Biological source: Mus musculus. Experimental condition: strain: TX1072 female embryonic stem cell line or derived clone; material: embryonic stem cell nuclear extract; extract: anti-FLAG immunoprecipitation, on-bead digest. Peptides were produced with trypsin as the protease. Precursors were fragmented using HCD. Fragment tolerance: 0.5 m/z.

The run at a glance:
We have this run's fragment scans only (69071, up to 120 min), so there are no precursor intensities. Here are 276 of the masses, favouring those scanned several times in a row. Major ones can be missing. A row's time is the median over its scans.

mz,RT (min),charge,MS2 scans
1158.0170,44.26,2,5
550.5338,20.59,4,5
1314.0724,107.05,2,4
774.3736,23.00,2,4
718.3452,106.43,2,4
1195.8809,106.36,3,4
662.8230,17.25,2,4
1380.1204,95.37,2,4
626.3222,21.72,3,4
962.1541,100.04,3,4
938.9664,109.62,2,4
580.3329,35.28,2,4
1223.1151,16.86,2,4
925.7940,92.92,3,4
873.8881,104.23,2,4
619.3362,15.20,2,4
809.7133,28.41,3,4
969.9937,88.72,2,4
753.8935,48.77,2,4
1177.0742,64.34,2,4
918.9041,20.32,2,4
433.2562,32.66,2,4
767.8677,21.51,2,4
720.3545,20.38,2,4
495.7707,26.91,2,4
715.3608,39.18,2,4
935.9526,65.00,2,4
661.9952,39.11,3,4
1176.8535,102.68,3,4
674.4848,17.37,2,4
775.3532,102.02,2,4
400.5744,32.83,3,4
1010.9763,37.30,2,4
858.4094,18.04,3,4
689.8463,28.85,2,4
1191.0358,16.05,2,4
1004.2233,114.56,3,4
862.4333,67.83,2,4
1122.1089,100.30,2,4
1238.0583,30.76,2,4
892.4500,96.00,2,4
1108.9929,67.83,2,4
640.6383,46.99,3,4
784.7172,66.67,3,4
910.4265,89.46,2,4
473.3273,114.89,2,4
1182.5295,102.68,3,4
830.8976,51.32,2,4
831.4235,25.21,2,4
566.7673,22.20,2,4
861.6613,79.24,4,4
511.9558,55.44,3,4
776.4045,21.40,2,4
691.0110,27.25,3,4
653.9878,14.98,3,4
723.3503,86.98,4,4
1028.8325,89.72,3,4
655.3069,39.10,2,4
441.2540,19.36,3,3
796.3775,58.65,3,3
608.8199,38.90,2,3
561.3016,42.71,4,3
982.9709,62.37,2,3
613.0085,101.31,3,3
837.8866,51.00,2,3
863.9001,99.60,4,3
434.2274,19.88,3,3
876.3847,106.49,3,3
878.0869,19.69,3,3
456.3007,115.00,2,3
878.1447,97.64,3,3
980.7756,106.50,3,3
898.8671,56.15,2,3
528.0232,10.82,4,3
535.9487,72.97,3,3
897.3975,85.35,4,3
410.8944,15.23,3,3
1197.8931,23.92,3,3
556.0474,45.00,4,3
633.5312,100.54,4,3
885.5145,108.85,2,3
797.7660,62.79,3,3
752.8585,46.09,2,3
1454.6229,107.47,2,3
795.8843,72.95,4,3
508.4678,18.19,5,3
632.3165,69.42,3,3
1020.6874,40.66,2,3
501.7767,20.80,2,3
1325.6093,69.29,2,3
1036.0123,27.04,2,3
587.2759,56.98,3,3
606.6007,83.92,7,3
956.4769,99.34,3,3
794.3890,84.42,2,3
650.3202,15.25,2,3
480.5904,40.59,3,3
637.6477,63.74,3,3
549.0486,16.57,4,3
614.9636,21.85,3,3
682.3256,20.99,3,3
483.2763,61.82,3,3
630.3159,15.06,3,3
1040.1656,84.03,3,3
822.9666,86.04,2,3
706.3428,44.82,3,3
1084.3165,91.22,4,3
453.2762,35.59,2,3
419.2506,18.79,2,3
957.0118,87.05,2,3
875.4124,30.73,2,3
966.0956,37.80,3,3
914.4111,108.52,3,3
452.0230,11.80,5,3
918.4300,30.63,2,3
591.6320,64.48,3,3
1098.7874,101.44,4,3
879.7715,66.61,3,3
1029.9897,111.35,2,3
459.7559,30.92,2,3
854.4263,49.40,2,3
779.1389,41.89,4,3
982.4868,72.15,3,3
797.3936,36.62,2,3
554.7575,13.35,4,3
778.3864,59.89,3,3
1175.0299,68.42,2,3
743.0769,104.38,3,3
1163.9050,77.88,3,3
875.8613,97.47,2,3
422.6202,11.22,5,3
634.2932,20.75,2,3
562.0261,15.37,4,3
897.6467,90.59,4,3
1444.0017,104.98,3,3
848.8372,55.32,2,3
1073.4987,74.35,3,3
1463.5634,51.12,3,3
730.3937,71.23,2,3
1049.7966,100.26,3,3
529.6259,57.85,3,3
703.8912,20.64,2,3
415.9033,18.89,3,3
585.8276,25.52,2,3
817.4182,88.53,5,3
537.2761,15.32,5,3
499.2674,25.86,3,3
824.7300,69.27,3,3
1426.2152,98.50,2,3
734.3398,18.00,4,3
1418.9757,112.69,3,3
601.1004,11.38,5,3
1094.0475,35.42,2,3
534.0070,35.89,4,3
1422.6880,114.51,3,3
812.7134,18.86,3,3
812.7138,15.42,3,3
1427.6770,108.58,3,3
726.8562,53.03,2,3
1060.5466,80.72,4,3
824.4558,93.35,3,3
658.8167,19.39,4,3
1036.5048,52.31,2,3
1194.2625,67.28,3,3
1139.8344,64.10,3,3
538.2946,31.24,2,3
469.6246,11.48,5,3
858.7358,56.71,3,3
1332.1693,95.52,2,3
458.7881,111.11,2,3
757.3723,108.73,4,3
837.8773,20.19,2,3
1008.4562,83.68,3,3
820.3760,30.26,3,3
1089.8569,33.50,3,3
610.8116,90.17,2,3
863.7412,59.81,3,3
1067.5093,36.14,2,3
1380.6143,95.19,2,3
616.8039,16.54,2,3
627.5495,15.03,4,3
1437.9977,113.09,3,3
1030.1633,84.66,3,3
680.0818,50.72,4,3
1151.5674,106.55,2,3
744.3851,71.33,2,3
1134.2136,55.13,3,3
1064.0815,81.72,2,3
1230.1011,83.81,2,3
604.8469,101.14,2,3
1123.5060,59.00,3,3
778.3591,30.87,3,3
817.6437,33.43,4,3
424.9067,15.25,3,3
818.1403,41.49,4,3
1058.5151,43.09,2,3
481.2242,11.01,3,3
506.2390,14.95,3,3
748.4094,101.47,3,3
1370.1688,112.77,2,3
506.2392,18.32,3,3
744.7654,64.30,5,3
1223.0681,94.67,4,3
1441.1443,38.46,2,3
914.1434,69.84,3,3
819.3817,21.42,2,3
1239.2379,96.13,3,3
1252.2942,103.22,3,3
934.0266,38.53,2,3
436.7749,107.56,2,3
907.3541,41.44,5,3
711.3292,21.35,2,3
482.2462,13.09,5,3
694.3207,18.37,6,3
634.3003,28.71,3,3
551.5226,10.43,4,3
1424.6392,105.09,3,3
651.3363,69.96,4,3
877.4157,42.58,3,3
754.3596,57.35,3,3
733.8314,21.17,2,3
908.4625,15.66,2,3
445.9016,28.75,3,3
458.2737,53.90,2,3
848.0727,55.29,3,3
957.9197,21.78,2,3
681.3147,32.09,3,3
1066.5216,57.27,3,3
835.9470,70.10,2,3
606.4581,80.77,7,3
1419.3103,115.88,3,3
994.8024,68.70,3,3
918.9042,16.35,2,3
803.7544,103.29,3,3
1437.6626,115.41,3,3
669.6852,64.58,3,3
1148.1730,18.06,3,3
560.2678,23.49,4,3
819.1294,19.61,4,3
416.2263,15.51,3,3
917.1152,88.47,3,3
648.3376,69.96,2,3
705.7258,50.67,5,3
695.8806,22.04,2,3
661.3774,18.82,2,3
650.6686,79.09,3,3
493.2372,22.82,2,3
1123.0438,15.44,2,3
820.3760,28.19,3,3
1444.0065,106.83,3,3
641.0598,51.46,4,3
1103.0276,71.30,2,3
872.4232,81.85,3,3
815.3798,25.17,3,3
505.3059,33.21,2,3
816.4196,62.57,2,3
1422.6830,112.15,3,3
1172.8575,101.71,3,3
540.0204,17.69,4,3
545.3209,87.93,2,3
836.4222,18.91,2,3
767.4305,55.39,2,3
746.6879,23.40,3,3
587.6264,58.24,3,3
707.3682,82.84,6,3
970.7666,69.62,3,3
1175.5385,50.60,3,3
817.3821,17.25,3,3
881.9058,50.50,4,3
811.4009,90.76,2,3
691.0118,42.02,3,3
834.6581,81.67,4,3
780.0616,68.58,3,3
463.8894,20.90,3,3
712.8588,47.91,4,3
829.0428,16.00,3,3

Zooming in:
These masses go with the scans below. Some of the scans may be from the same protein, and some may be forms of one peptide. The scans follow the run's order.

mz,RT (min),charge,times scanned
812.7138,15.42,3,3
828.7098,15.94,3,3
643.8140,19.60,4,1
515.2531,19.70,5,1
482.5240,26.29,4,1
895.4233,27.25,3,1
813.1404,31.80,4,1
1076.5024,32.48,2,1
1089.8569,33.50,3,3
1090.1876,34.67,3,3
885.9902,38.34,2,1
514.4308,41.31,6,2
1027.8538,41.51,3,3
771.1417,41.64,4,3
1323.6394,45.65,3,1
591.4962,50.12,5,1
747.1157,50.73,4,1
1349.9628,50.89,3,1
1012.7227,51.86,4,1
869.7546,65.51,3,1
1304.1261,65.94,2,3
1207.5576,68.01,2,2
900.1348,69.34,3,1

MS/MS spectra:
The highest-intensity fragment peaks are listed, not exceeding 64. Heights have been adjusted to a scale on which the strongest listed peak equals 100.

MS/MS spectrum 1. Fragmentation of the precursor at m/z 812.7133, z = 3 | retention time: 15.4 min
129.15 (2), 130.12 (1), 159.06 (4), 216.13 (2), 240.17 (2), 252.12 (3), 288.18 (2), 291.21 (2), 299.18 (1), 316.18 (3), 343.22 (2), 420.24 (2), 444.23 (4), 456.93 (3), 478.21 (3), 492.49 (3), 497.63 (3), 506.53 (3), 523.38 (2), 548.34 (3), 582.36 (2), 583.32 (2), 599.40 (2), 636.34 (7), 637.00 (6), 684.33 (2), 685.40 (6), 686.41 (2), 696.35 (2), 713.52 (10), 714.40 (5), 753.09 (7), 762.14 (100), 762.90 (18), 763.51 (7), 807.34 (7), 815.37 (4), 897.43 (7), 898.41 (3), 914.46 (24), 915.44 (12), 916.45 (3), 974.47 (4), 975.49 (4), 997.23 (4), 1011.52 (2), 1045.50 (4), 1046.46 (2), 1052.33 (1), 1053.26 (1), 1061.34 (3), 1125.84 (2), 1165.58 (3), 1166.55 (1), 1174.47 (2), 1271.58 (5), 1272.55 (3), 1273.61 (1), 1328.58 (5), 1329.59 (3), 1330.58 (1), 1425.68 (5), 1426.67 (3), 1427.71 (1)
Possible sequences:
1. WEQKENVPPGPEACSVHQEGSK	99%
From: LIM domain and actin-binding protein 1 (Lima1, Q9ERG0)
Matched peaks:
ion	m/z
y3	291.21
b2	316.18
y4	420.24
b3	444.23
y10(2+)	523.38
y5	548.34
y12(2+)	636.34
y6	685.40
y6 13C	686.41
y14(2+)	713.52
y15(2+)	762.14
b6	815.37
b7-17	897.43
b7-17 13C	898.41
b7	914.46
b7 13C	915.44
y9	974.47
y19(2+)	997.23
b8	1011.52
y10	1045.50
y10 13C	1046.46
y21(2+)	1125.84
b10	1165.58
b10 13C	1166.55
y11	1174.47
y12	1271.58
y12 13C	1272.55
y13	1328.58
y13 13C	1329.59
y14	1425.68
y14 13C	1426.67

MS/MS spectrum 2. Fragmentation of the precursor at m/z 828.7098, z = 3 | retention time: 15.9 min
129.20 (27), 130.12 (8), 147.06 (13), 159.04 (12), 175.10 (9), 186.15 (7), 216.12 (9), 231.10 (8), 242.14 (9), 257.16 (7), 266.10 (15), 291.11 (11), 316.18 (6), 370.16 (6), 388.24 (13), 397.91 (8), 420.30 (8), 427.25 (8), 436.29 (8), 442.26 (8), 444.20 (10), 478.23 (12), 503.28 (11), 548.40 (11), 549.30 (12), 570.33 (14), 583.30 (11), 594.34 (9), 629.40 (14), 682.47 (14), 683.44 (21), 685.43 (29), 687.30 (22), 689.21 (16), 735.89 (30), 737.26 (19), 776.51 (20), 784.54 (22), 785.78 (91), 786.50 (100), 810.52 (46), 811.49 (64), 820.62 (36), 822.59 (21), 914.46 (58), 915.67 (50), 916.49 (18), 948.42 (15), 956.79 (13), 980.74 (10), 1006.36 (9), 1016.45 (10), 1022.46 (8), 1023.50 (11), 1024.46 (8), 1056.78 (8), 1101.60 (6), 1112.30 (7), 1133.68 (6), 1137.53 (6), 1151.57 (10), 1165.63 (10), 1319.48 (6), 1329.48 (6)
Against scan 1, the neutral mass is about 47.99 Da heavier. Recurring here: that scan's b2, b3, b7, b10, y3, y4, y5 and y6. Moved by the same mass, divided by the ion's charge: that scan's y9 to 1022.46, y12 to 1319.48, y14(2+) to 737.26, y15(2+) to 785.78.
Possible sequences:
1. WEQKENVPPGPEAC[Trioxidation]SVHQEGSK	85%
From: LIM domain and actin-binding protein 1 (Lima1, Q9ERG0)
Matched peaks:
ion	m/z
y1-18	129.20
y1	147.06
imm W	159.04
y2-18	216.12
y3	291.11
b2	316.18
y4	420.30
b3-17	427.25
y8(2+)	436.29
b3	444.20
y5	548.40
b10(2+)	583.30
y6	685.43
y13(2+) or b18(3+)	689.21
y14(2+)	737.26
y7	784.54
y15(2+)	785.78
b7	914.46
y18(2+)	956.79
y9	1022.46
a10	1137.53
b10	1165.63
y12	1319.48

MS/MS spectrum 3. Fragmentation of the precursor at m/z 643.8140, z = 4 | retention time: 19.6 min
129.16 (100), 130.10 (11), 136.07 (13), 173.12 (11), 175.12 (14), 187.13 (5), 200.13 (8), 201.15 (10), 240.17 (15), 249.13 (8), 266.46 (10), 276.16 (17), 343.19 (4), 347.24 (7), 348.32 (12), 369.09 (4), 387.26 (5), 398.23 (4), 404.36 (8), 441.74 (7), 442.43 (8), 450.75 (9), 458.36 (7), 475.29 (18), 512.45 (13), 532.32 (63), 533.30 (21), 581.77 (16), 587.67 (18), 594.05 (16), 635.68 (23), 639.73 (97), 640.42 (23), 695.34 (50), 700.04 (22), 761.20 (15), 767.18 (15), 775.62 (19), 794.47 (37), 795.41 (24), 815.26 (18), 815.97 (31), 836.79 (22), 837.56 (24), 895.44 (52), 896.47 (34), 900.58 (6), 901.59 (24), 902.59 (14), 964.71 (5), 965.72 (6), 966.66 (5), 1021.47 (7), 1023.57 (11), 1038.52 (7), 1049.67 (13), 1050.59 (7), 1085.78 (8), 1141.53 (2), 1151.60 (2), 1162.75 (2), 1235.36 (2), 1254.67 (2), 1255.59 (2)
Possible sequences:
1. KFQAPAKESCVECQKTVYPMER	99%
From: LIM domain and actin-binding protein 1 (Lima1, Q9ERG0)
Matched peaks:
ion	m/z
imm Y	136.07
y1	175.12
b2	276.16
y5(2+)	348.32
b3-17	387.26
b3	404.36
b8(2+)	450.75
b4-17	458.36
b4	475.29
y8(2+)	512.45
y4	532.32
y4 13C	533.30
y5	695.34
y18(3+)	700.04
b14(2+)	775.62
y6	794.47
y6 13C	795.41
y14(2+)	836.79
y7	895.44
y7 13C	896.47
b8	900.58
y15(2+)	901.59
y16(2+)	965.72
b18(2+)	1021.47
y8	1023.57
y18(2+)	1049.67
y9	1151.60
y10	1254.67
y10 13C	1255.59

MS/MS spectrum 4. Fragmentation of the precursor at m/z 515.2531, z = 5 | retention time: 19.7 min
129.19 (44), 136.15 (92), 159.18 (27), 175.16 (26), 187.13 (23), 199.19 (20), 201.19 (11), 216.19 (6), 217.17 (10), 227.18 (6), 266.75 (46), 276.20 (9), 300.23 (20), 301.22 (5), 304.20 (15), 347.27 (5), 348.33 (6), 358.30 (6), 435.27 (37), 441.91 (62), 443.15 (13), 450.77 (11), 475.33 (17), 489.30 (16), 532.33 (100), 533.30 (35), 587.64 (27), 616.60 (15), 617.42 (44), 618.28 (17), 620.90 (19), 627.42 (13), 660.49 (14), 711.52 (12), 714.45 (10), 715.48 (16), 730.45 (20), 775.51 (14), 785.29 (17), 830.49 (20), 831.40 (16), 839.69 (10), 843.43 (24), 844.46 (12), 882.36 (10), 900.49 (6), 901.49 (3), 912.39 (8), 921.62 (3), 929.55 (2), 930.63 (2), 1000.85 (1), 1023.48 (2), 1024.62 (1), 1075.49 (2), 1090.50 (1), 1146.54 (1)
Same neutral mass as scan 3, at another charge and at about the same time. The peaks in common include scan 3's b4, b8, b8(2+), b14(2+), y1, y4, y5(2+) and y8.
Possible sequences:
1. KFQAPAKESCVECQKTVYPMER	99%
From: LIM domain and actin-binding protein 1 (Lima1, Q9ERG0)
Matched peaks:
ion	m/z
imm Y	136.15
y1	175.16
y4(2+)	266.75
b2	276.20
y2	304.20
y5(2+)	348.33
y3	435.27
b8(2+)	450.77
b4	475.33
y4	532.33
y4 13C	533.30
b13(2+)	711.52
b14(2+)	775.51
b15-18(2+)	830.49
b15(2+)	839.69
b8	900.49
y8	1023.48
y8 13C	1024.62
b10	1090.50

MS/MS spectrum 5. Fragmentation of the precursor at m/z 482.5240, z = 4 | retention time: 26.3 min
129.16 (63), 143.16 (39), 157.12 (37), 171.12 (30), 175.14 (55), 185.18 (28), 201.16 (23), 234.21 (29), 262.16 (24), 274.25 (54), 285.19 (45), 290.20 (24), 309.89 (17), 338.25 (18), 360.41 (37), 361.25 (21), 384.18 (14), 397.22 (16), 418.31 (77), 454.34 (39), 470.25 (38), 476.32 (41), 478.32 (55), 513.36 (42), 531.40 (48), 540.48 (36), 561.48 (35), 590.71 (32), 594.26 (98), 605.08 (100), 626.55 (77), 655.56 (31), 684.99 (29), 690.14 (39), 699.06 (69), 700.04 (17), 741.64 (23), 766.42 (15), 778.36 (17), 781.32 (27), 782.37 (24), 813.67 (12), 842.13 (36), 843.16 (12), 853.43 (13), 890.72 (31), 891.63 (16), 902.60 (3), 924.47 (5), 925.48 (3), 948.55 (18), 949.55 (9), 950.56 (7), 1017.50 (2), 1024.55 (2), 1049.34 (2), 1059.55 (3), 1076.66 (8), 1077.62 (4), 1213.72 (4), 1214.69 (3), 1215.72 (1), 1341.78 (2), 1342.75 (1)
Possible sequences:
1. RNLELPRLSETSIKDR	99%
From: LIM domain and actin-binding protein 1 (Lima1, Q9ERG0)
Matched peaks:
ion	m/z
a1	129.16
y1-18	157.12
y1	175.14
y2	290.20
y5(2+)	309.89
y6(2+)	360.41
b3	384.18
y3	418.31
prec-18(4+)	478.32
b4	513.36
y4	531.40
b9(2+)	540.48
b10(2+)	605.08
b5	626.55
b11(2+)	655.56
b12-18(2+)	690.14
b12(2+)	699.06

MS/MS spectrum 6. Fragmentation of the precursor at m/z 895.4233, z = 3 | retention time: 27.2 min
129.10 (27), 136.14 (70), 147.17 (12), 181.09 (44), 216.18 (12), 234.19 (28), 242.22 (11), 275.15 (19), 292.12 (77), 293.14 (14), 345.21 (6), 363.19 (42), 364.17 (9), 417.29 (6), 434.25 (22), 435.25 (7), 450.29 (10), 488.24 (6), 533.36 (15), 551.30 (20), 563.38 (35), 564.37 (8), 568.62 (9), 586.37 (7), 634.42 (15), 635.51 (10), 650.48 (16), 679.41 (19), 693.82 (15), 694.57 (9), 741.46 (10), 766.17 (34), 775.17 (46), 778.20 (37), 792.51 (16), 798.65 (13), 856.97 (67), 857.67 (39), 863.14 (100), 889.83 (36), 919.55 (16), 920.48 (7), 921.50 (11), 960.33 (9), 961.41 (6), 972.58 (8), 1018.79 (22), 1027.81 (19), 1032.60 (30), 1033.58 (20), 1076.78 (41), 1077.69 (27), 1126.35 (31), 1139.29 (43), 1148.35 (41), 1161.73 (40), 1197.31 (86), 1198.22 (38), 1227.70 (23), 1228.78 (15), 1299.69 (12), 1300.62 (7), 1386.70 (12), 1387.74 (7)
Possible sequences:
1. YQAAVSKQSS[Phospho]PASYTNELKTSESK	50%
2. YQAAVS[Phospho]KQSSPASYTNELKTSESK	30%
3. YQAAVSKQS[Phospho]SPASYTNELKTSESK	15%
The site of the modification is ambiguous.
From: LIM domain and actin-binding protein 1 (Lima1, Q9ERG0)
Matched peaks under the best match:
ion	m/z
y1-18	129.10
imm Y	136.14
y1	147.17
y2-18	216.18
y2	234.19
b2-17	275.15
b2	292.12
y3 or b3	363.19
b4-17	417.29
b4	434.25
b4 13C	435.25
y4	450.29
b5	533.36
y5	551.30
y6	679.41
y14(2+)	778.20
y7	792.51
y22(3+)	798.65
prec-98(3+)	863.14
prec-18(3+)	889.83
y8	921.50
b19-98(2+)	1018.79
y19-98(2+)	1027.81
y19(2+)	1076.78
y20(2+)	1126.35
y22-98(2+)	1148.35
y21(2+) or b21(2+)	1161.73
y22(2+)	1197.31
b11	1227.70
b11 13C	1228.78
y11	1299.69
y11 13C	1300.62
y12	1386.70
y12 13C	1387.74

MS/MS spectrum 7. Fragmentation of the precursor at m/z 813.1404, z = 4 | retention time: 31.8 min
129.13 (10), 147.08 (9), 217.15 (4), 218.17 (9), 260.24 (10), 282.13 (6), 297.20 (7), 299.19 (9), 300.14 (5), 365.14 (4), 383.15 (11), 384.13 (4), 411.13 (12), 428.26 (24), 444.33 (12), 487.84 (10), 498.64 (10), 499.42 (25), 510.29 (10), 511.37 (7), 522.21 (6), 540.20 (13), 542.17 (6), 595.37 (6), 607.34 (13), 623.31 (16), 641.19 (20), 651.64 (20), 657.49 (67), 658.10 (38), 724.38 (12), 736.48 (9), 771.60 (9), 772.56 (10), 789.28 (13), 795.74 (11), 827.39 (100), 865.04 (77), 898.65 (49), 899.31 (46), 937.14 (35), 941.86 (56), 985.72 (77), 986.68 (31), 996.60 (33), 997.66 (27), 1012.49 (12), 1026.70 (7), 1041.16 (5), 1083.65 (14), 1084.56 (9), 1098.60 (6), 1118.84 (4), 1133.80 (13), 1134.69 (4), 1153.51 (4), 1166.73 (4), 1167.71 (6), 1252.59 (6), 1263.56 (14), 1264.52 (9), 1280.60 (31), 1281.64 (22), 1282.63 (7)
Possible sequences:
1. SD[Dehydrated]NEETLGRPAQPPNAGESPHSPGVEDAPIAK	25%
2. S[Dehydrated]DNEETLGRPAQPPNAGESPHSPGVEDAPIAK	25%
3. SDNE[Dehydrated]ETLGRPAQPPNAGESPHSPGVEDAPIAK	15%
4. SDNEE[Dehydrated]TLGRPAQPPNAGESPHSPGVEDAPIAK	15%
The site of the modification is ambiguous.
From: LIM domain and actin-binding protein 1 (Lima1, Q9ERG0), if the peptide is right
Matched peaks under the best match:
ion	m/z
y1-18	129.13
y1	147.08
y2	218.17
b3-17	282.13
b3	299.19
b4-17	411.13
y4 or b4	428.26
y5	499.42
b5-17	540.20
y11(2+)	542.17
b6-17 or b12(2+)	641.19
y20(3+)	657.49
b6	658.10
y16(2+)	795.74
y25(3+)	827.39
y26(3+)	865.04
y27(3+)	898.65
y9	899.31
y19(2+)	937.14
y28(3+) or b28(3+)	941.86
y20(2+)	985.72
y10	996.60
y10 13C	997.66
y11	1083.65
y11 13C	1084.56
y23(2+)	1133.80
a12	1252.59
b12-17	1263.56
b12-17 13C	1264.52
b12	1280.60
b12 13C	1281.64

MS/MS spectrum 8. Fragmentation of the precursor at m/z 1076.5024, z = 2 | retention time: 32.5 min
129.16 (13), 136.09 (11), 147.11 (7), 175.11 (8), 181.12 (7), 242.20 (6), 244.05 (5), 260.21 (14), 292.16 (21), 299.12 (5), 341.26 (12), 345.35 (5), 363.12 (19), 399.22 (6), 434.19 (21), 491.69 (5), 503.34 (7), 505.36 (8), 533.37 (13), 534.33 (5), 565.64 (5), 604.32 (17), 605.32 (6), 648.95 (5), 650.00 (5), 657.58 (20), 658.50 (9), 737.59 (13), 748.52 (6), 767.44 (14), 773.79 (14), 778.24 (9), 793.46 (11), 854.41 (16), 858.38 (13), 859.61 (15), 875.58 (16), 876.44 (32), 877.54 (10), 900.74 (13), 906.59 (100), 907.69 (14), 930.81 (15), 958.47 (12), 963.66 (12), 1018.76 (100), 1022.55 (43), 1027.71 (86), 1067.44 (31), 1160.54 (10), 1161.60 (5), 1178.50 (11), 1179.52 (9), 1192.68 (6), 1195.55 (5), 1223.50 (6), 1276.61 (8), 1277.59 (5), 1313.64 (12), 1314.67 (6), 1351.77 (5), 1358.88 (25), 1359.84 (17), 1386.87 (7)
Possible sequences:
1. YQAAVSKQSS[Phospho]PASYTNELK	95%
From: LIM domain and actin-binding protein 1 (Lima1, Q9ERG0)
Matched peaks:
ion	m/z
y1-18	129.16
y1	147.11
y2-18	242.20
y2	260.21
b2	292.16
b3	363.12
b4	434.19
y4	503.34
a5	505.36
b5	533.37
b5 13C	534.33
y5	604.32
y5 13C	605.32
b7	748.52
y6	767.44
y7	854.41
b8-18	858.38
b8	876.44
b8 13C	877.54
y9	1022.55
prec-98(2+)	1027.71
prec-18(2+)	1067.44
y11-98	1178.50
y11-98 13C	1179.52
y11	1276.61
y11 13C	1277.59

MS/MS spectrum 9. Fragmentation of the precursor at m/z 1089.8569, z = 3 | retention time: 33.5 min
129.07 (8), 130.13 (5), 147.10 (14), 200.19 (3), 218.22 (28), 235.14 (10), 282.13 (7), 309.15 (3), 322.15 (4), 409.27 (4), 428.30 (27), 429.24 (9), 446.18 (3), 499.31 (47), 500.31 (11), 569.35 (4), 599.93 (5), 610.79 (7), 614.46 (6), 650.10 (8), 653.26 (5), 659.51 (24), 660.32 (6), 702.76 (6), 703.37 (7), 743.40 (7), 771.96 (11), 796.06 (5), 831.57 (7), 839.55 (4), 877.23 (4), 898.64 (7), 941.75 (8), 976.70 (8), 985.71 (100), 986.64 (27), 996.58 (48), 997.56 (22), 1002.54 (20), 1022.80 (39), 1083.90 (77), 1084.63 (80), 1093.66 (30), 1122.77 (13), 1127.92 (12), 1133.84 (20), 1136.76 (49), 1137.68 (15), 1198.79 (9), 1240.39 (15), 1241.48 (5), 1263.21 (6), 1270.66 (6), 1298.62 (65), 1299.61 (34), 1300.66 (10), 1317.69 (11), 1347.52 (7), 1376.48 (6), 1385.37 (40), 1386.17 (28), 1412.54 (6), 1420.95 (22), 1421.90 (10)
Possible sequences:
1. SDNEETLGRPAQPPNAGESPHSPGVEDAPIAK	99%
From: LIM domain and actin-binding protein 1 (Lima1, Q9ERG0)
Matched peaks:
ion	m/z
y1-18	129.07
y1	147.10
y2-18	200.19
y2	218.22
y4	428.30
y4 13C	429.24
b4	446.18
y5	499.31
y5 13C	500.31
y12(2+)	610.79
y6	614.46
y13(2+)	659.51
y7	743.40
y16(2+)	796.06
y17(2+)	831.57
b16(2+)	839.55
y27(3+)	898.64
y28(3+) or b28-18(3+)	941.75
y20(2+)	985.71
y10	996.58
y10 13C	997.56
b9	1002.54
y30(3+)	1022.80
prec-18(3+)	1083.90
y23(2+)	1133.84
b22(2+)	1136.76
y25(2+)	1240.39
b25(2+)	1263.21
a12	1270.66
b12	1298.62
b12 13C	1299.61
y13	1317.69
b27(2+)	1385.37
b28(2+)	1420.95

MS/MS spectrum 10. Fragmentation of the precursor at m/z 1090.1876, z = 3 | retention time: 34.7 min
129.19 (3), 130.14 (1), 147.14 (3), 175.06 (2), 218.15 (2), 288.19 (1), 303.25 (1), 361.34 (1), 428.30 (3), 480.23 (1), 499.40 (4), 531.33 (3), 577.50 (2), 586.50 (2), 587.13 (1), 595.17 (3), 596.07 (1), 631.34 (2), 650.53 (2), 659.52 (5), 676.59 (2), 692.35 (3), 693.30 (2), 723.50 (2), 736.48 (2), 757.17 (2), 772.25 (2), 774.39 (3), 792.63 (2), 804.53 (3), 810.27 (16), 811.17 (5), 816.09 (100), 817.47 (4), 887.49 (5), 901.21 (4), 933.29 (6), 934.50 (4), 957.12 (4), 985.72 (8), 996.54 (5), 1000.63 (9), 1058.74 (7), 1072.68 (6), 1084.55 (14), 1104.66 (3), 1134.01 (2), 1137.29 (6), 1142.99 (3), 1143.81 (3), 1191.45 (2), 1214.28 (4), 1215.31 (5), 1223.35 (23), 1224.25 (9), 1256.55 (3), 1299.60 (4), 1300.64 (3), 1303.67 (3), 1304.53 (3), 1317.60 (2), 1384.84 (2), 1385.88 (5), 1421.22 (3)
Possible sequences:
1. SDNEETLGRPAQ[Deamidated]PPNAGESPHSPGVEDAPIAK	30%
2. SDN[Deamidated]EETLGRPAQPPNAGESPHSPGVEDAPIAK	5%
The site of the modification is ambiguous.
From: LIM domain and actin-binding protein 1 (Lima1, Q9ERG0), if the peptide is right
Matched peaks under the best match:
ion	m/z
y1-18	129.19
y1	147.14
a2	175.06
y2	218.15
y4	428.30
y5	499.40
b15(2+)	804.53
y20(2+)	985.72
y10	996.54
y23(2+)	1134.01
b22(2+)	1137.29
b24(2+)	1214.28
b12	1299.60
y13	1317.60
b27(2+)	1385.88
b28(2+)	1421.22

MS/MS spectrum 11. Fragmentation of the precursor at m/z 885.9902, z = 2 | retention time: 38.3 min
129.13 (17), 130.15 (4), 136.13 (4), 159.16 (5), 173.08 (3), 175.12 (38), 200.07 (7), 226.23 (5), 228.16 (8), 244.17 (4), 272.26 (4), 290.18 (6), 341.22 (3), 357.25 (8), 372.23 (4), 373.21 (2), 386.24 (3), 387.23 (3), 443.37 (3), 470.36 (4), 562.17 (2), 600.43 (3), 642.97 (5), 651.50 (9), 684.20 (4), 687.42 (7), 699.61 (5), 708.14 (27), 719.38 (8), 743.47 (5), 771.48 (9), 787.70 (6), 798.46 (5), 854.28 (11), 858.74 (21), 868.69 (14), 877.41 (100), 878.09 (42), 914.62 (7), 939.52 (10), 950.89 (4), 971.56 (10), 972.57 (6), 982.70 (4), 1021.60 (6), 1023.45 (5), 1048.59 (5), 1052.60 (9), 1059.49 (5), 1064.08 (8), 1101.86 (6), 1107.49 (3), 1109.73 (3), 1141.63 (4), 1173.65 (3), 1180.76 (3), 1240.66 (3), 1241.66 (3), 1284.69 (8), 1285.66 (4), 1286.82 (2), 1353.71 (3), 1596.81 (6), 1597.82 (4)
Compared with scan 5, the neutral mass is about 156.10 Da lighter. Recurring here: scan 5's y1 and y2. Moved by the same mass: that scan's b3 to 228.16 (b2 here), b4 to 357.25 (b3 here), b5 to 470.36 (b4 here).
Possible sequences:
1. NLELPRLSETSIKDR	99%
From: LIM domain and actin-binding protein 1 (Lima1, Q9ERG0)
Matched peaks:
ion	m/z
y1	175.12
a2	200.07
b2	228.16
y2	290.18
b3	357.25
b4	470.36
y5-18	600.43
y11(2+)	651.50
y12(2+)	708.14
y6	719.38
prec-18(2+)	877.41
y9	1048.59
b9	1052.60
b11	1240.66
b11 13C	1241.66
y11-17	1284.69
y11-17 13C	1285.66
b12	1353.71
b14	1596.81
b14 13C	1597.82

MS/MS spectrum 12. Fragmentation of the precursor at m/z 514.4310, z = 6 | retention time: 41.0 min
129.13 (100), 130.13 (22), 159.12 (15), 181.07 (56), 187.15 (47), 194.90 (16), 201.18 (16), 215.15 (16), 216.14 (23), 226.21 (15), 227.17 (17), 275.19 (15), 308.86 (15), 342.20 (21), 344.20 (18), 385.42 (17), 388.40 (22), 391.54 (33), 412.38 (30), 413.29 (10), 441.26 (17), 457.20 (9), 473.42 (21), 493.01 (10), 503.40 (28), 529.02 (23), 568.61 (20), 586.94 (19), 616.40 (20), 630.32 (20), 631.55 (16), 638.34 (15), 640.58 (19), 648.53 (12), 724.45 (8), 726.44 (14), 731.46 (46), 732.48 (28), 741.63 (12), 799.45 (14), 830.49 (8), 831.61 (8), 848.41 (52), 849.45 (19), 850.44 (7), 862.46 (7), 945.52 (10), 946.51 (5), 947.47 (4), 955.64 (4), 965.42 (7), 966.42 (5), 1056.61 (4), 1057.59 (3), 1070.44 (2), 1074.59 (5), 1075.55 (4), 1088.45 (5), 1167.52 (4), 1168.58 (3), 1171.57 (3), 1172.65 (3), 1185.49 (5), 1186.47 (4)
Possible sequences:
1. VSKPKWPPEDDVCKTEAPEDVDLDLKK	99%
From: LIM domain and actin-binding protein 1 (Lima1, Q9ERG0)
Matched peaks:
ion	m/z
y1-18	129.13
imm W	159.12
b2	187.15
y3(2+)	194.90
y2	275.19
y5(2+)	308.86
y3	388.40
b4 or b7(2+)	412.38
y8(2+)	473.42
y4	503.40
y5	616.40
b11(2+)	640.58
b6	726.44
y6	731.46
y6 13C	732.48
b13(2+)	741.63
y7	830.49
y22(3+)	848.41
y8	945.52
y8 13C	946.51
y9-18	1056.61
y9	1074.59
y9 13C	1075.55
y10	1171.57

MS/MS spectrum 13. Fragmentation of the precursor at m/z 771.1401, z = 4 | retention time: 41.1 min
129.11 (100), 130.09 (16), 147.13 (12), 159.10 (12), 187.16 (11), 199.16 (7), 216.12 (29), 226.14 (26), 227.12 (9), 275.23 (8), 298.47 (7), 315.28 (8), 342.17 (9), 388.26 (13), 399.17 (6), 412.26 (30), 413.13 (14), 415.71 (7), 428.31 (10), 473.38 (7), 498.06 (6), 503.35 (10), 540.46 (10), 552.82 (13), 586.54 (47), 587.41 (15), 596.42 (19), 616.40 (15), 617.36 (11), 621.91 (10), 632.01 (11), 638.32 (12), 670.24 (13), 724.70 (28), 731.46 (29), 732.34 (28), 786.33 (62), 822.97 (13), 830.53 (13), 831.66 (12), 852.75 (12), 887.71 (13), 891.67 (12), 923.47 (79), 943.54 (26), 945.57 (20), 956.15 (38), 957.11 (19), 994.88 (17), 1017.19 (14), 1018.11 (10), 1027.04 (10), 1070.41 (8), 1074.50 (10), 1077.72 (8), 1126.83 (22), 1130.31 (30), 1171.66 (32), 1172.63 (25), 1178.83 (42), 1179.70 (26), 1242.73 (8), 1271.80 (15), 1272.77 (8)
The same neutral mass as scan 12, at another charge and at about the same time. The peaks in common include scan 12's y4, y5, y6, y7, y8, y8(2+), y9 and y10.
Possible sequences:
1. VSKPKWPPEDDVCKTEAPEDVDLDLKK	99%
From: LIM domain and actin-binding protein 1 (Lima1, Q9ERG0)
Matched peaks:
ion	m/z
y1-18	129.11
y1	147.13
imm W	159.10
b2	187.16
y2	275.23
b3	315.28
y3	388.26
b4	412.26
y7(2+)	415.71
y8(2+)	473.38
y4	503.35
b5	540.46
y10(2+)	586.54
y5	616.40
y11(2+)	621.91
b18(3+)	670.24
y6	731.46
y21(3+)	786.33
b22(3+)	822.97
y7	830.53
y15(2+)	852.75
y24(3+)	923.47
y8	945.57
b17(2+)	956.15
y18(2+)	1017.19
y9	1074.50
b20(2+)	1126.83
y20(2+)	1130.31
y10	1171.66
y10 13C	1172.63
y21(2+)	1178.83
y11	1242.73
y22(2+)	1271.80

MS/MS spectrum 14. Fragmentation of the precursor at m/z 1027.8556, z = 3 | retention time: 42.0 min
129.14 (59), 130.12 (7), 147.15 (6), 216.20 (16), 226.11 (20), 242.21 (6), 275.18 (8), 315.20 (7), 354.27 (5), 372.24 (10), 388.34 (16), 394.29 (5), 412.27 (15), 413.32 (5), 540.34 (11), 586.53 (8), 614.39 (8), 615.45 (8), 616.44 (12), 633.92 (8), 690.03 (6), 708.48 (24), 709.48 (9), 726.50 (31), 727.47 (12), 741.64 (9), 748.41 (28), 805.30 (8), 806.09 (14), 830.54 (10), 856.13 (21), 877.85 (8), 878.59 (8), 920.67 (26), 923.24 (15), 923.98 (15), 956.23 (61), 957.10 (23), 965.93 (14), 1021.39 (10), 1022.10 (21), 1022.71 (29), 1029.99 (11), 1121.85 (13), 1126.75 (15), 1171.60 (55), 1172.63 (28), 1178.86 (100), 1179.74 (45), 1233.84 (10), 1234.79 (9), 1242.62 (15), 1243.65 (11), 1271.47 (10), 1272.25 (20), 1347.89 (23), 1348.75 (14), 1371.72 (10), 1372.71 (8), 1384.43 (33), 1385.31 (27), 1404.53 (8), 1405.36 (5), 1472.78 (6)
Same neutral mass as scan 12, in a different charge state. The peaks in common include that scan's b6, b13(2+), y2, y3, y5, y7 and y10.
Possible sequences:
1. VSKPKWPPEDDVCKTEAPEDVDLDLKK	99%
From: LIM domain and actin-binding protein 1 (Lima1, Q9ERG0)
Matched peaks:
ion	m/z
y1-18	129.14
y1	147.15
y2	275.18
b3	315.20
y3	388.34
b4-18	394.29
b4	412.27
b4 13C	413.32
b5	540.34
y10(2+)	586.53
y5	616.44
b12(2+)	690.03
b6-18	708.48
b6	726.50
b6 13C	727.47
b13(2+)	741.64
b14(2+)	805.30
y7	830.54
b15(2+)	856.13
b16(2+) or b8	920.67
y24(3+)	923.24
b17(2+)	956.23
y25(3+)	965.93
prec-18(3+)	1022.10
b20(2+)	1126.75
y10	1171.60
y10 13C	1172.63
y21(2+)	1178.86
b22(2+)	1233.84
y11	1242.62
y11 13C	1243.65
y22(2+)	1271.47
b24(2+)	1347.89
y12	1371.72
y12 13C	1372.71
y24(2+)	1384.43
b25(2+)	1404.53
y13	1472.78

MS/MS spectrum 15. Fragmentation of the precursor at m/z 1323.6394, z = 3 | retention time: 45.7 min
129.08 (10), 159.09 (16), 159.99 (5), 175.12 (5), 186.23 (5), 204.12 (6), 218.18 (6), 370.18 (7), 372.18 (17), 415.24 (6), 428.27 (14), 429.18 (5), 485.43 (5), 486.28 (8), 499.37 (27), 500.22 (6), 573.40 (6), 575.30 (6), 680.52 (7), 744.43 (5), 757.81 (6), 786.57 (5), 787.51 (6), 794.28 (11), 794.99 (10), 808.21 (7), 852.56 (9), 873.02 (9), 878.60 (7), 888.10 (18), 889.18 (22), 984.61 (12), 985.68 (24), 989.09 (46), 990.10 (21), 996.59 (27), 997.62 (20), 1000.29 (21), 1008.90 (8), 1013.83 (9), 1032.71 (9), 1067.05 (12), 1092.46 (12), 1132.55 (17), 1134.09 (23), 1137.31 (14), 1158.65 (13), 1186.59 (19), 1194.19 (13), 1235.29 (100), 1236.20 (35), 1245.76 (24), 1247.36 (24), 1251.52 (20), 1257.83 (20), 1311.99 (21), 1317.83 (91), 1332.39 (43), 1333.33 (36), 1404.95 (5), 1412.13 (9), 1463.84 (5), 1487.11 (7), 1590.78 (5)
Possible sequences:
1. DLWASKSDNEETLGRPAQ[Deamidated]PPNAGESPHSPGVEDAPIAK	15%
2. DLWASKSDNEETLGRPAQPPNAGESPHSPGVEDAPIAK at M+1	10%
3. DLWASKSDNEETLGRPAQPPN[Deamidated]AGESPHSPGVEDAPIAK	10%
From: LIM domain and actin-binding protein 1 (Lima1, Q9ERG0), if the peptide is right
Matched peaks under the best match:
ion	m/z
y1-18	129.08
imm W	159.09
y2	218.18
y7(2+)	372.18
b3	415.24
y4	428.27
y4 13C	429.18
b4	486.28
y5	499.37
y5 13C	500.22
b5	573.40
y20(2+)	985.68
y10	996.59
y10 13C	997.62
y23(2+)	1134.09
b36(3+)	1251.52
y14	1404.95
y28(2+)	1412.13
b28(2+)	1487.11
y16	1590.78

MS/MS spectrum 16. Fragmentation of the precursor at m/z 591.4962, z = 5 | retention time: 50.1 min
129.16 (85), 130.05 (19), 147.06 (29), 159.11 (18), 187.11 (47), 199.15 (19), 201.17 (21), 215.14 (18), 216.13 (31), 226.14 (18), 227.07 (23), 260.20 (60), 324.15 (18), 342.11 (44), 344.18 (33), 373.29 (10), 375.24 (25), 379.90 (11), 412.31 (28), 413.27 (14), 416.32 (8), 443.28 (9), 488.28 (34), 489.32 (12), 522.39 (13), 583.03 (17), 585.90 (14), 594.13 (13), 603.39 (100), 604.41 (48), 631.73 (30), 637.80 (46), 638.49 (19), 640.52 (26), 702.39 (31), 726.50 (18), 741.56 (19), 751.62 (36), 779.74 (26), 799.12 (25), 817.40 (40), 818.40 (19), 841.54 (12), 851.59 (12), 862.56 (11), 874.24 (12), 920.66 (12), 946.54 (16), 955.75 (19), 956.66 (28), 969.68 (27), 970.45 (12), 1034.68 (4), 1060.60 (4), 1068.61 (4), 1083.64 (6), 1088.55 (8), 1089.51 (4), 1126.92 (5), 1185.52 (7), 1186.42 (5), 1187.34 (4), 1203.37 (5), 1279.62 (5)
Against scan 13, this peptide measures about 128.09 Da lighter. Recurring here: scan 13's b2, b4, b20(2+) and y1. Moved by the same mass: that scan's y3 to 260.20 (y2 here), y4 to 375.24 (y3 here), y5 to 488.28 (y4 here), y6 to 603.39 (y5 here), y7 to 702.39 (y6 here).
Possible sequences:
1. VSKPKWPPEDDVCKTEAPEDVDLDLK	99%
From: LIM domain and actin-binding protein 1 (Lima1, Q9ERG0)
Matched peaks:
ion	m/z
y1-18	129.16
y1	147.06
imm W	159.11
b2	187.11
y2	260.20
y3	375.24
b4	412.31
y4	488.28
y4 13C	489.32
b5-18 or y9(2+)	522.39
b10(2+)	583.03
y5	603.39
y5 13C	604.41
b17(3+)	637.80
b11(2+)	640.52
y6	702.39
b6	726.50
b13(2+)	741.56
b20(3+)	751.62
y7	817.40
y7 13C	818.40
b16(2+) or b8	920.66
y8	946.54
b20(2+)	1126.92
b11	1279.62

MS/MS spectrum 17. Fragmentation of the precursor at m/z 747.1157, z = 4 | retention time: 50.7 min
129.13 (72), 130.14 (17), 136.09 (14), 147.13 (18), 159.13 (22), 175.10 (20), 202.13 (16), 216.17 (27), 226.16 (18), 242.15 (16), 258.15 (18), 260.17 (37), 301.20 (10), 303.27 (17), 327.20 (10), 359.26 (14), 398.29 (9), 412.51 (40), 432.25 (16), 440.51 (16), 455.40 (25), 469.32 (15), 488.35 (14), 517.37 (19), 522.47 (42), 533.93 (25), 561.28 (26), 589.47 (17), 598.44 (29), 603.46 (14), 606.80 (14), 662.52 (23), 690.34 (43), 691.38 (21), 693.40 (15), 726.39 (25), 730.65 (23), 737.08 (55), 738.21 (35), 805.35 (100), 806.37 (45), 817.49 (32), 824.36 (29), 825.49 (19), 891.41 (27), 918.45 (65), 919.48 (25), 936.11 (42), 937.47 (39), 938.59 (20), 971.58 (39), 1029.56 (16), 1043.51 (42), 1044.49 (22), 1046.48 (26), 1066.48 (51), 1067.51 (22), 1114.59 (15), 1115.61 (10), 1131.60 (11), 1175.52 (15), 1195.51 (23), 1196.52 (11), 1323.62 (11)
Possible sequences:
1. VSKPKWPPEDDVC[Dioxidation]KTEAPEDVDLDLK	35%
From: LIM domain and actin-binding protein 1 (Lima1, Q9ERG0), if the peptide is right
Matched peaks:
ion	m/z
y1-18	129.13
y1	147.13
imm W	159.13
y2-18	242.15
y2	260.17
b7(2+)	412.51
y4	488.35
y9(2+)	522.47
y5	603.46
b12(2+)	690.34
b6	726.39
y13(2+)	737.08
y7	817.49
y23(3+)	891.41
y9	1043.51
y9 13C	1044.49
y10	1114.59
y10 13C	1115.61

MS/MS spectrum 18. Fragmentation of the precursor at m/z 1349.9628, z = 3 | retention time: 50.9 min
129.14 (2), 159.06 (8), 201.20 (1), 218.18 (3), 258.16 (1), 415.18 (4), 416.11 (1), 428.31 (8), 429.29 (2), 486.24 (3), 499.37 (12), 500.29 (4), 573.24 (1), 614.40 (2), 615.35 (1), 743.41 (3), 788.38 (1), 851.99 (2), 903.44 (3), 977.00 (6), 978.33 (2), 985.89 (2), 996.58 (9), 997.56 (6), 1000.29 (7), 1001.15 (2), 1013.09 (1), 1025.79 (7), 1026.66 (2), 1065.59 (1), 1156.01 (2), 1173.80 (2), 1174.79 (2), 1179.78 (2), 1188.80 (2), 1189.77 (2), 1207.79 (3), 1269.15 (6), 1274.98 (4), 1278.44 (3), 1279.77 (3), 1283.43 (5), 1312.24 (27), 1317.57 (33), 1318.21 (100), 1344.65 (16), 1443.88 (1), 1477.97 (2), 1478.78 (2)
Possible sequences:
1. DLWASKSDNEETLGRPAQPPNAGES[Phospho]PHSPGVEDAPIAK	45%
2. DLWASKSDNEETLGRPAQPPNAGESPHS[Phospho]PGVEDAPIAK	35%
The site of the modification is ambiguous.
From: LIM domain and actin-binding protein 1 (Lima1, Q9ERG0)
Matched peaks under the best match:
ion	m/z
y1-18	129.14
imm W	159.06
y2	218.18
b3	415.18
b3 13C	416.11
y4	428.31
y4 13C	429.29
b4	486.24
y5	499.37
y5 13C	500.29
b5	573.24
y6	614.40
y7	743.41
b7	788.38
b8	903.44
y10	996.58
y10 13C	997.56
y23(2+)	1173.80
b22(2+)	1189.77
prec-98(3+)	1317.57
b28-98(2+)	1477.97

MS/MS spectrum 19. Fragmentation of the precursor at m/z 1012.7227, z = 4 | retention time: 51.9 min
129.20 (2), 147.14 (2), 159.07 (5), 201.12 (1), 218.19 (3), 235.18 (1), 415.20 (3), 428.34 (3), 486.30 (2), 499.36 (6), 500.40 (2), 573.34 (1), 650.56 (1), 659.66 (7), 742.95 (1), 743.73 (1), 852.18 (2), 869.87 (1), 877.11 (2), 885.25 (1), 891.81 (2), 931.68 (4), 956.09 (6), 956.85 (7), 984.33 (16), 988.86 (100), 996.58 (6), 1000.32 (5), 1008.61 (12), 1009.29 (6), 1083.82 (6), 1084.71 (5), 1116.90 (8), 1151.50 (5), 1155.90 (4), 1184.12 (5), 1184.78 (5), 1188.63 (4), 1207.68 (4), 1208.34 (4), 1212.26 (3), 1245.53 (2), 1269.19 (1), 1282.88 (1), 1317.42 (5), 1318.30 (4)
Possible sequences:
1. DLWASKSDNEETLGRPAQPPNAGES[Phospho]PHSPGVEDAPIAK	45%
2. DLWASKSDNEETLGRPAQPPNAGESPHS[Phospho]PGVEDAPIAK	25%
3. DLWASKS[Phospho]DNEETLGRPAQPPNAGESPHSPGVEDAPIAK	5%
The site of the modification is ambiguous.
From: LIM domain and actin-binding protein 1 (Lima1, Q9ERG0), if the peptide is right
Matched peaks under the best match:
ion	m/z
y1	147.14
imm W	159.07
y2	218.19
b3	415.20
y4	428.34
b4	486.30
y5	499.36
y5 13C	500.40
b5	573.34
b15(2+)	852.18
y10	996.58
prec-18(4+)	1008.61
b25-98(2+)	1317.42

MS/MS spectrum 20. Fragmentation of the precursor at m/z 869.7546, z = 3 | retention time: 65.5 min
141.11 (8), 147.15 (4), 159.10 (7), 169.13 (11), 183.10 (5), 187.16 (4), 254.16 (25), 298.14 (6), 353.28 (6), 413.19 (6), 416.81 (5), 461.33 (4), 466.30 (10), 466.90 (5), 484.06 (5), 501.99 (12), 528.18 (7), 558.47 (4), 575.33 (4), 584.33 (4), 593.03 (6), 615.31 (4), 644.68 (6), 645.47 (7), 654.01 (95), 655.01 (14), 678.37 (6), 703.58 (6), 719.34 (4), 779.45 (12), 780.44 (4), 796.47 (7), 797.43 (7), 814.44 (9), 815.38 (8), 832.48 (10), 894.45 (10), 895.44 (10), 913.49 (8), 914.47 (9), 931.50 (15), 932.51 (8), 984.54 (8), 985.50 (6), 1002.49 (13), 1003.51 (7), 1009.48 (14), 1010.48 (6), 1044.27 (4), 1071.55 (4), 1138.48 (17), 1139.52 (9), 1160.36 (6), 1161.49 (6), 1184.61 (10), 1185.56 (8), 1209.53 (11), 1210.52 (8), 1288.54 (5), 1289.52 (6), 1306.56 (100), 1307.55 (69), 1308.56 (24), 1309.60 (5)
Possible sequences:
1. VSTTENSLVALSVPAEDDTCNSQVK	99%
From: LIM domain and actin-binding protein 1 (Lima1, Q9ERG0)
Matched peaks:
ion	m/z
y1	147.15
a2	159.10
b2-18	169.13
b2	187.16
y4	461.33
b9(2+)	466.30
b10(2+)	501.99
y5	575.33
b12-18(2+)	593.03
b6-17	615.31
y12(2+)	654.01
y6	678.37
y13(2+)	703.58
b7	719.34
y7	779.45
y7 13C	780.44
b8-18	814.44
b8	832.48
y8	894.45
b9-18	913.49
b9-17	914.47
b9	931.50
b9 13C	932.51
b10-18	984.54
b10	1002.49
b10 13C	1003.51
y9	1009.48
y9 13C	1010.48
y10	1138.48
y10 13C	1139.52
b12-18	1184.61
b12-18 13C	1185.56
y11	1209.53
y11 13C	1210.52
y12-18	1288.54
y12-17	1289.52
y12	1306.56
y12 13C	1307.55

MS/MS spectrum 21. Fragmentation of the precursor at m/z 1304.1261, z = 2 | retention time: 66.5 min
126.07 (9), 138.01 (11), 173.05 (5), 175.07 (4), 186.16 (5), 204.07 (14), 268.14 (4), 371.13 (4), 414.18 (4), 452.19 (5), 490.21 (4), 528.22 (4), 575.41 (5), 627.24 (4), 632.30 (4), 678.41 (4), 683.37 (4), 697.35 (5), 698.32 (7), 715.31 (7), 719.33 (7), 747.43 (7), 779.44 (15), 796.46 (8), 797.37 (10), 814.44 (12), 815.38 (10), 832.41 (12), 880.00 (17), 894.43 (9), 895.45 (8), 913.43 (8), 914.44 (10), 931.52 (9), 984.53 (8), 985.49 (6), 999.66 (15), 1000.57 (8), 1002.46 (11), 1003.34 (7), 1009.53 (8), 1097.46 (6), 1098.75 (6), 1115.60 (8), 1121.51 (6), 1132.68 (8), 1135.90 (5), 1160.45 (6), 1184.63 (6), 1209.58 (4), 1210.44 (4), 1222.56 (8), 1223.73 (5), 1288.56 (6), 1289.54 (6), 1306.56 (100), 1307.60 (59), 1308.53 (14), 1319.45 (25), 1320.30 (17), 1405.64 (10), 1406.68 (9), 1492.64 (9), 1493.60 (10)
The same neutral mass as scan 20, in a different charge state. The peaks in common include that scan's b10, y5, y6, y7, y8, y9, y11 and y12.
Possible sequences:
1. VSTTENSLVALSVPAEDDTCNSQVK	99%
From: LIM domain and actin-binding protein 1 (Lima1, Q9ERG0)
Matched peaks:
ion	m/z
b4-18	371.13
a5	490.21
y5	575.41
b6	632.30
y6	678.41
b7	719.33
y7	779.44
b8-18	814.44
b8	832.41
y8	894.43
b9-18	913.43
b9-17	914.44
b9	931.52
b10-18	984.53
b10	1002.46
b10 13C	1003.34
y9	1009.53
b11-18	1097.46
b11	1115.60
y10-17	1121.51
b12-18	1184.63
y11	1209.58
y11 13C	1210.44
y12-18	1288.56
y12-17	1289.54
y12	1306.56
y12 13C	1307.60
y13	1405.64
y13 13C	1406.68
y14	1492.64
y14 13C	1493.60

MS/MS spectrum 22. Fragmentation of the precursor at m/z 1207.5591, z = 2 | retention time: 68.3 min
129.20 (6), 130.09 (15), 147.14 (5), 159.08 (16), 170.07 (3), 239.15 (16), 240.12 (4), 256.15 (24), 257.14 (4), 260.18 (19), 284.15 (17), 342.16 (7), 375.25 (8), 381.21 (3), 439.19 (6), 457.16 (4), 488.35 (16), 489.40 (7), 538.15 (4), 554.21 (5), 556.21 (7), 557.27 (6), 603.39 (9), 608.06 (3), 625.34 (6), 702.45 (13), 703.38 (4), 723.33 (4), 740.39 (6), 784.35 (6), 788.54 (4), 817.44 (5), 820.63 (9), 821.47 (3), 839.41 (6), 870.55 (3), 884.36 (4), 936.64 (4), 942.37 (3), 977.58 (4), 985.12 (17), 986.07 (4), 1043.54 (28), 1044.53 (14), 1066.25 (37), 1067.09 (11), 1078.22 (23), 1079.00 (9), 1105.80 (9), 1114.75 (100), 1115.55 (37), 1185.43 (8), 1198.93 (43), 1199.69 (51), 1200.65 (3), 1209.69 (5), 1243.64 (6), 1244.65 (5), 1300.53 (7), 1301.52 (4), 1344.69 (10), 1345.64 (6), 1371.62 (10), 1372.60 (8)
Relative to scan 16, this peptide measures about 539.34 Da lighter. Recurring here: that scan's y1, y2, y3, y4, y5, y6 and y7. Shifted by that mass: that scan's b11 to 740.39 (b6 here).
Possible sequences:
1. WPPEDDVCKTEAPEDVDLDLK	99%
From: LIM domain and actin-binding protein 1 (Lima1, Q9ERG0)
Matched peaks:
ion	m/z
y1-18	129.20
y1-17	130.09
y1	147.14
a2	256.15
y2	260.18
b2	284.15
y3	375.25
b3	381.21
y4	488.35
y4 13C	489.40
y5	603.39
b5	625.34
y6	702.45
y6 13C	703.38
b6-17	723.33
b6	740.39
y14(2+)	788.54
y7	817.44
b7	839.41
b8	942.37
y9	1043.54
y9 13C	1044.53
y19(2+)	1066.25
b19(2+)	1078.22
y20-18(2+)	1105.80
y20(2+) or y10	1114.75
prec-18(2+)	1198.93
y11	1243.64
y11 13C	1244.65
b11	1300.53
b11 13C	1301.52
y12	1344.69
y12 13C	1345.64
b12	1371.62
b12 13C	1372.60

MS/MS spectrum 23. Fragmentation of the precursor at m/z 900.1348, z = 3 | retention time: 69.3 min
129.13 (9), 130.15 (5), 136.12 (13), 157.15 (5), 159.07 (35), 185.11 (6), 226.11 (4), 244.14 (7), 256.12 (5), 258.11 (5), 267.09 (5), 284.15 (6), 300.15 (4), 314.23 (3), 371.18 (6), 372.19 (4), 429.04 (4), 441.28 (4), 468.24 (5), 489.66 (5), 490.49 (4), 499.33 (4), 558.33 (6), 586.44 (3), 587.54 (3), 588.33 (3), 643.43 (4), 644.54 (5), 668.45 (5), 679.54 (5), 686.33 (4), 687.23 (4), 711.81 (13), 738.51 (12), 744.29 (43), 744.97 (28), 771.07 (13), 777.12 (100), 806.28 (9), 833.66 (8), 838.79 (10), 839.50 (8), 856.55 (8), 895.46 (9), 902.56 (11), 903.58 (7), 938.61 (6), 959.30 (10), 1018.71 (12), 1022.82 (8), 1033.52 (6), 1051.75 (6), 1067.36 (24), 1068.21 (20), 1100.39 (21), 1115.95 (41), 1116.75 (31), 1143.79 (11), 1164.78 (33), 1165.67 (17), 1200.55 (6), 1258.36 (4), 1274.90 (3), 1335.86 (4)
Possible sequences:
1. IAWPPPAELGGSGS[Phospho]ALEEGIKVSKPK	50%
2. IAWPPPAELGGS[Phospho]GSALEEGIKVSKPK	30%
The site of the modification is ambiguous.
From: LIM domain and actin-binding protein 1 (Lima1, Q9ERG0), if the peptide is right
Matched peaks under the best match:
ion	m/z
y1-18	129.13
a2	157.15
imm W	159.07
b2	185.11
y2-18	226.11
y2	244.14
b3	371.18
y4-18	441.28
b4	468.24
y5	558.33
y6-18	668.45
y6	686.33
y22-18(3+)	738.51
y23-18(3+) or y23-17(3+)	771.07
y23(3+)	777.12
y24-98(3+)	806.28
y8-17	839.50
y8	856.55
y21-98(2+)	1018.71
y22-98(2+) or y21(2+)	1067.36
y22(2+)	1115.95
y23(2+)	1164.78

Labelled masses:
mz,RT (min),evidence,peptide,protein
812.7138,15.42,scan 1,WEQKENVPPGPEACSVHQEGSK,Lima1
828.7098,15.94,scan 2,WEQKENVPPGPEAC[Trioxidation]SVHQEGSK,Lima1
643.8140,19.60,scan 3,KFQAPAKESCVECQKTVYPMER,Lima1
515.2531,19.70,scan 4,KFQAPAKESCVECQKTVYPMER,Lima1
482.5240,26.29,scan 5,RNLELPRLSETSIKDR,Lima1
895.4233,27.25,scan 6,YQAAVSKQSS[Phospho]PASYTNELKTSESK (site uncertain),Lima1
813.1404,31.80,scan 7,SD[Dehydrated]NEETLGRPAQPPNAGESPHSPGVEDAPIAK (only a guess),"Lima1, if the peptide is right"
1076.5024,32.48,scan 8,YQAAVSKQSS[Phospho]PASYTNELK,Lima1
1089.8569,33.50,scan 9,SDNEETLGRPAQPPNAGESPHSPGVEDAPIAK,Lima1
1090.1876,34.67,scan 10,SDNEETLGRPAQ[Deamidated]PPNAGESPHSPGVEDAPIAK (only a guess),"Lima1, if the peptide is right"
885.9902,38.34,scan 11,NLELPRLSETSIKDR,Lima1
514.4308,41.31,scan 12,VSKPKWPPEDDVCKTEAPEDVDLDLKK,Lima1
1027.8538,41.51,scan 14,VSKPKWPPEDDVCKTEAPEDVDLDLKK,Lima1
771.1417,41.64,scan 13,VSKPKWPPEDDVCKTEAPEDVDLDLKK,Lima1
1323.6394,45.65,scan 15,DLWASKSDNEETLGRPAQ[Deamidated]PPNAGESPHSPGVEDAPIAK (only a guess),"Lima1, if the peptide is right"
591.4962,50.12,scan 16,VSKPKWPPEDDVCKTEAPEDVDLDLK,Lima1
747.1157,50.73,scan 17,VSKPKWPPEDDVC[Dioxidation]KTEAPEDVDLDLK (only a guess),"Lima1, if the peptide is right"
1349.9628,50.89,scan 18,DLWASKSDNEETLGRPAQPPNAGES[Phospho]PHSPGVEDAPIAK (site uncertain),Lima1
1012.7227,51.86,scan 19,DLWASKSDNEETLGRPAQPPNAGES[Phospho]PHSPGVEDAPIAK (only a guess),"Lima1, if the peptide is right"
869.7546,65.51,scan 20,VSTTENSLVALSVPAEDDTCNSQVK,Lima1
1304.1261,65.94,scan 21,VSTTENSLVALSVPAEDDTCNSQVK,Lima1
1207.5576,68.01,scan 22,WPPEDDVCKTEAPEDVDLDLK,Lima1
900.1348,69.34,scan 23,IAWPPPAELGGSGS[Phospho]ALEEGIKVSKPK (only a guess),"Lima1, if the peptide is right"

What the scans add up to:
- Scans 1, 2, 3, 4, 5, 6, 8, 9, 11, 12, 13, 14, 16, 18, 20, 21 and 22: 12 peptides of LIM domain and actin-binding protein 1 (Lima1, Q9ERG0). These scans cover residues 255-270, 274-297, 301-347, 379-400, 461-498 and 549-575 of its 753 residues. Scans 7, 10, 15, 17, 19 and 23 may belong here too.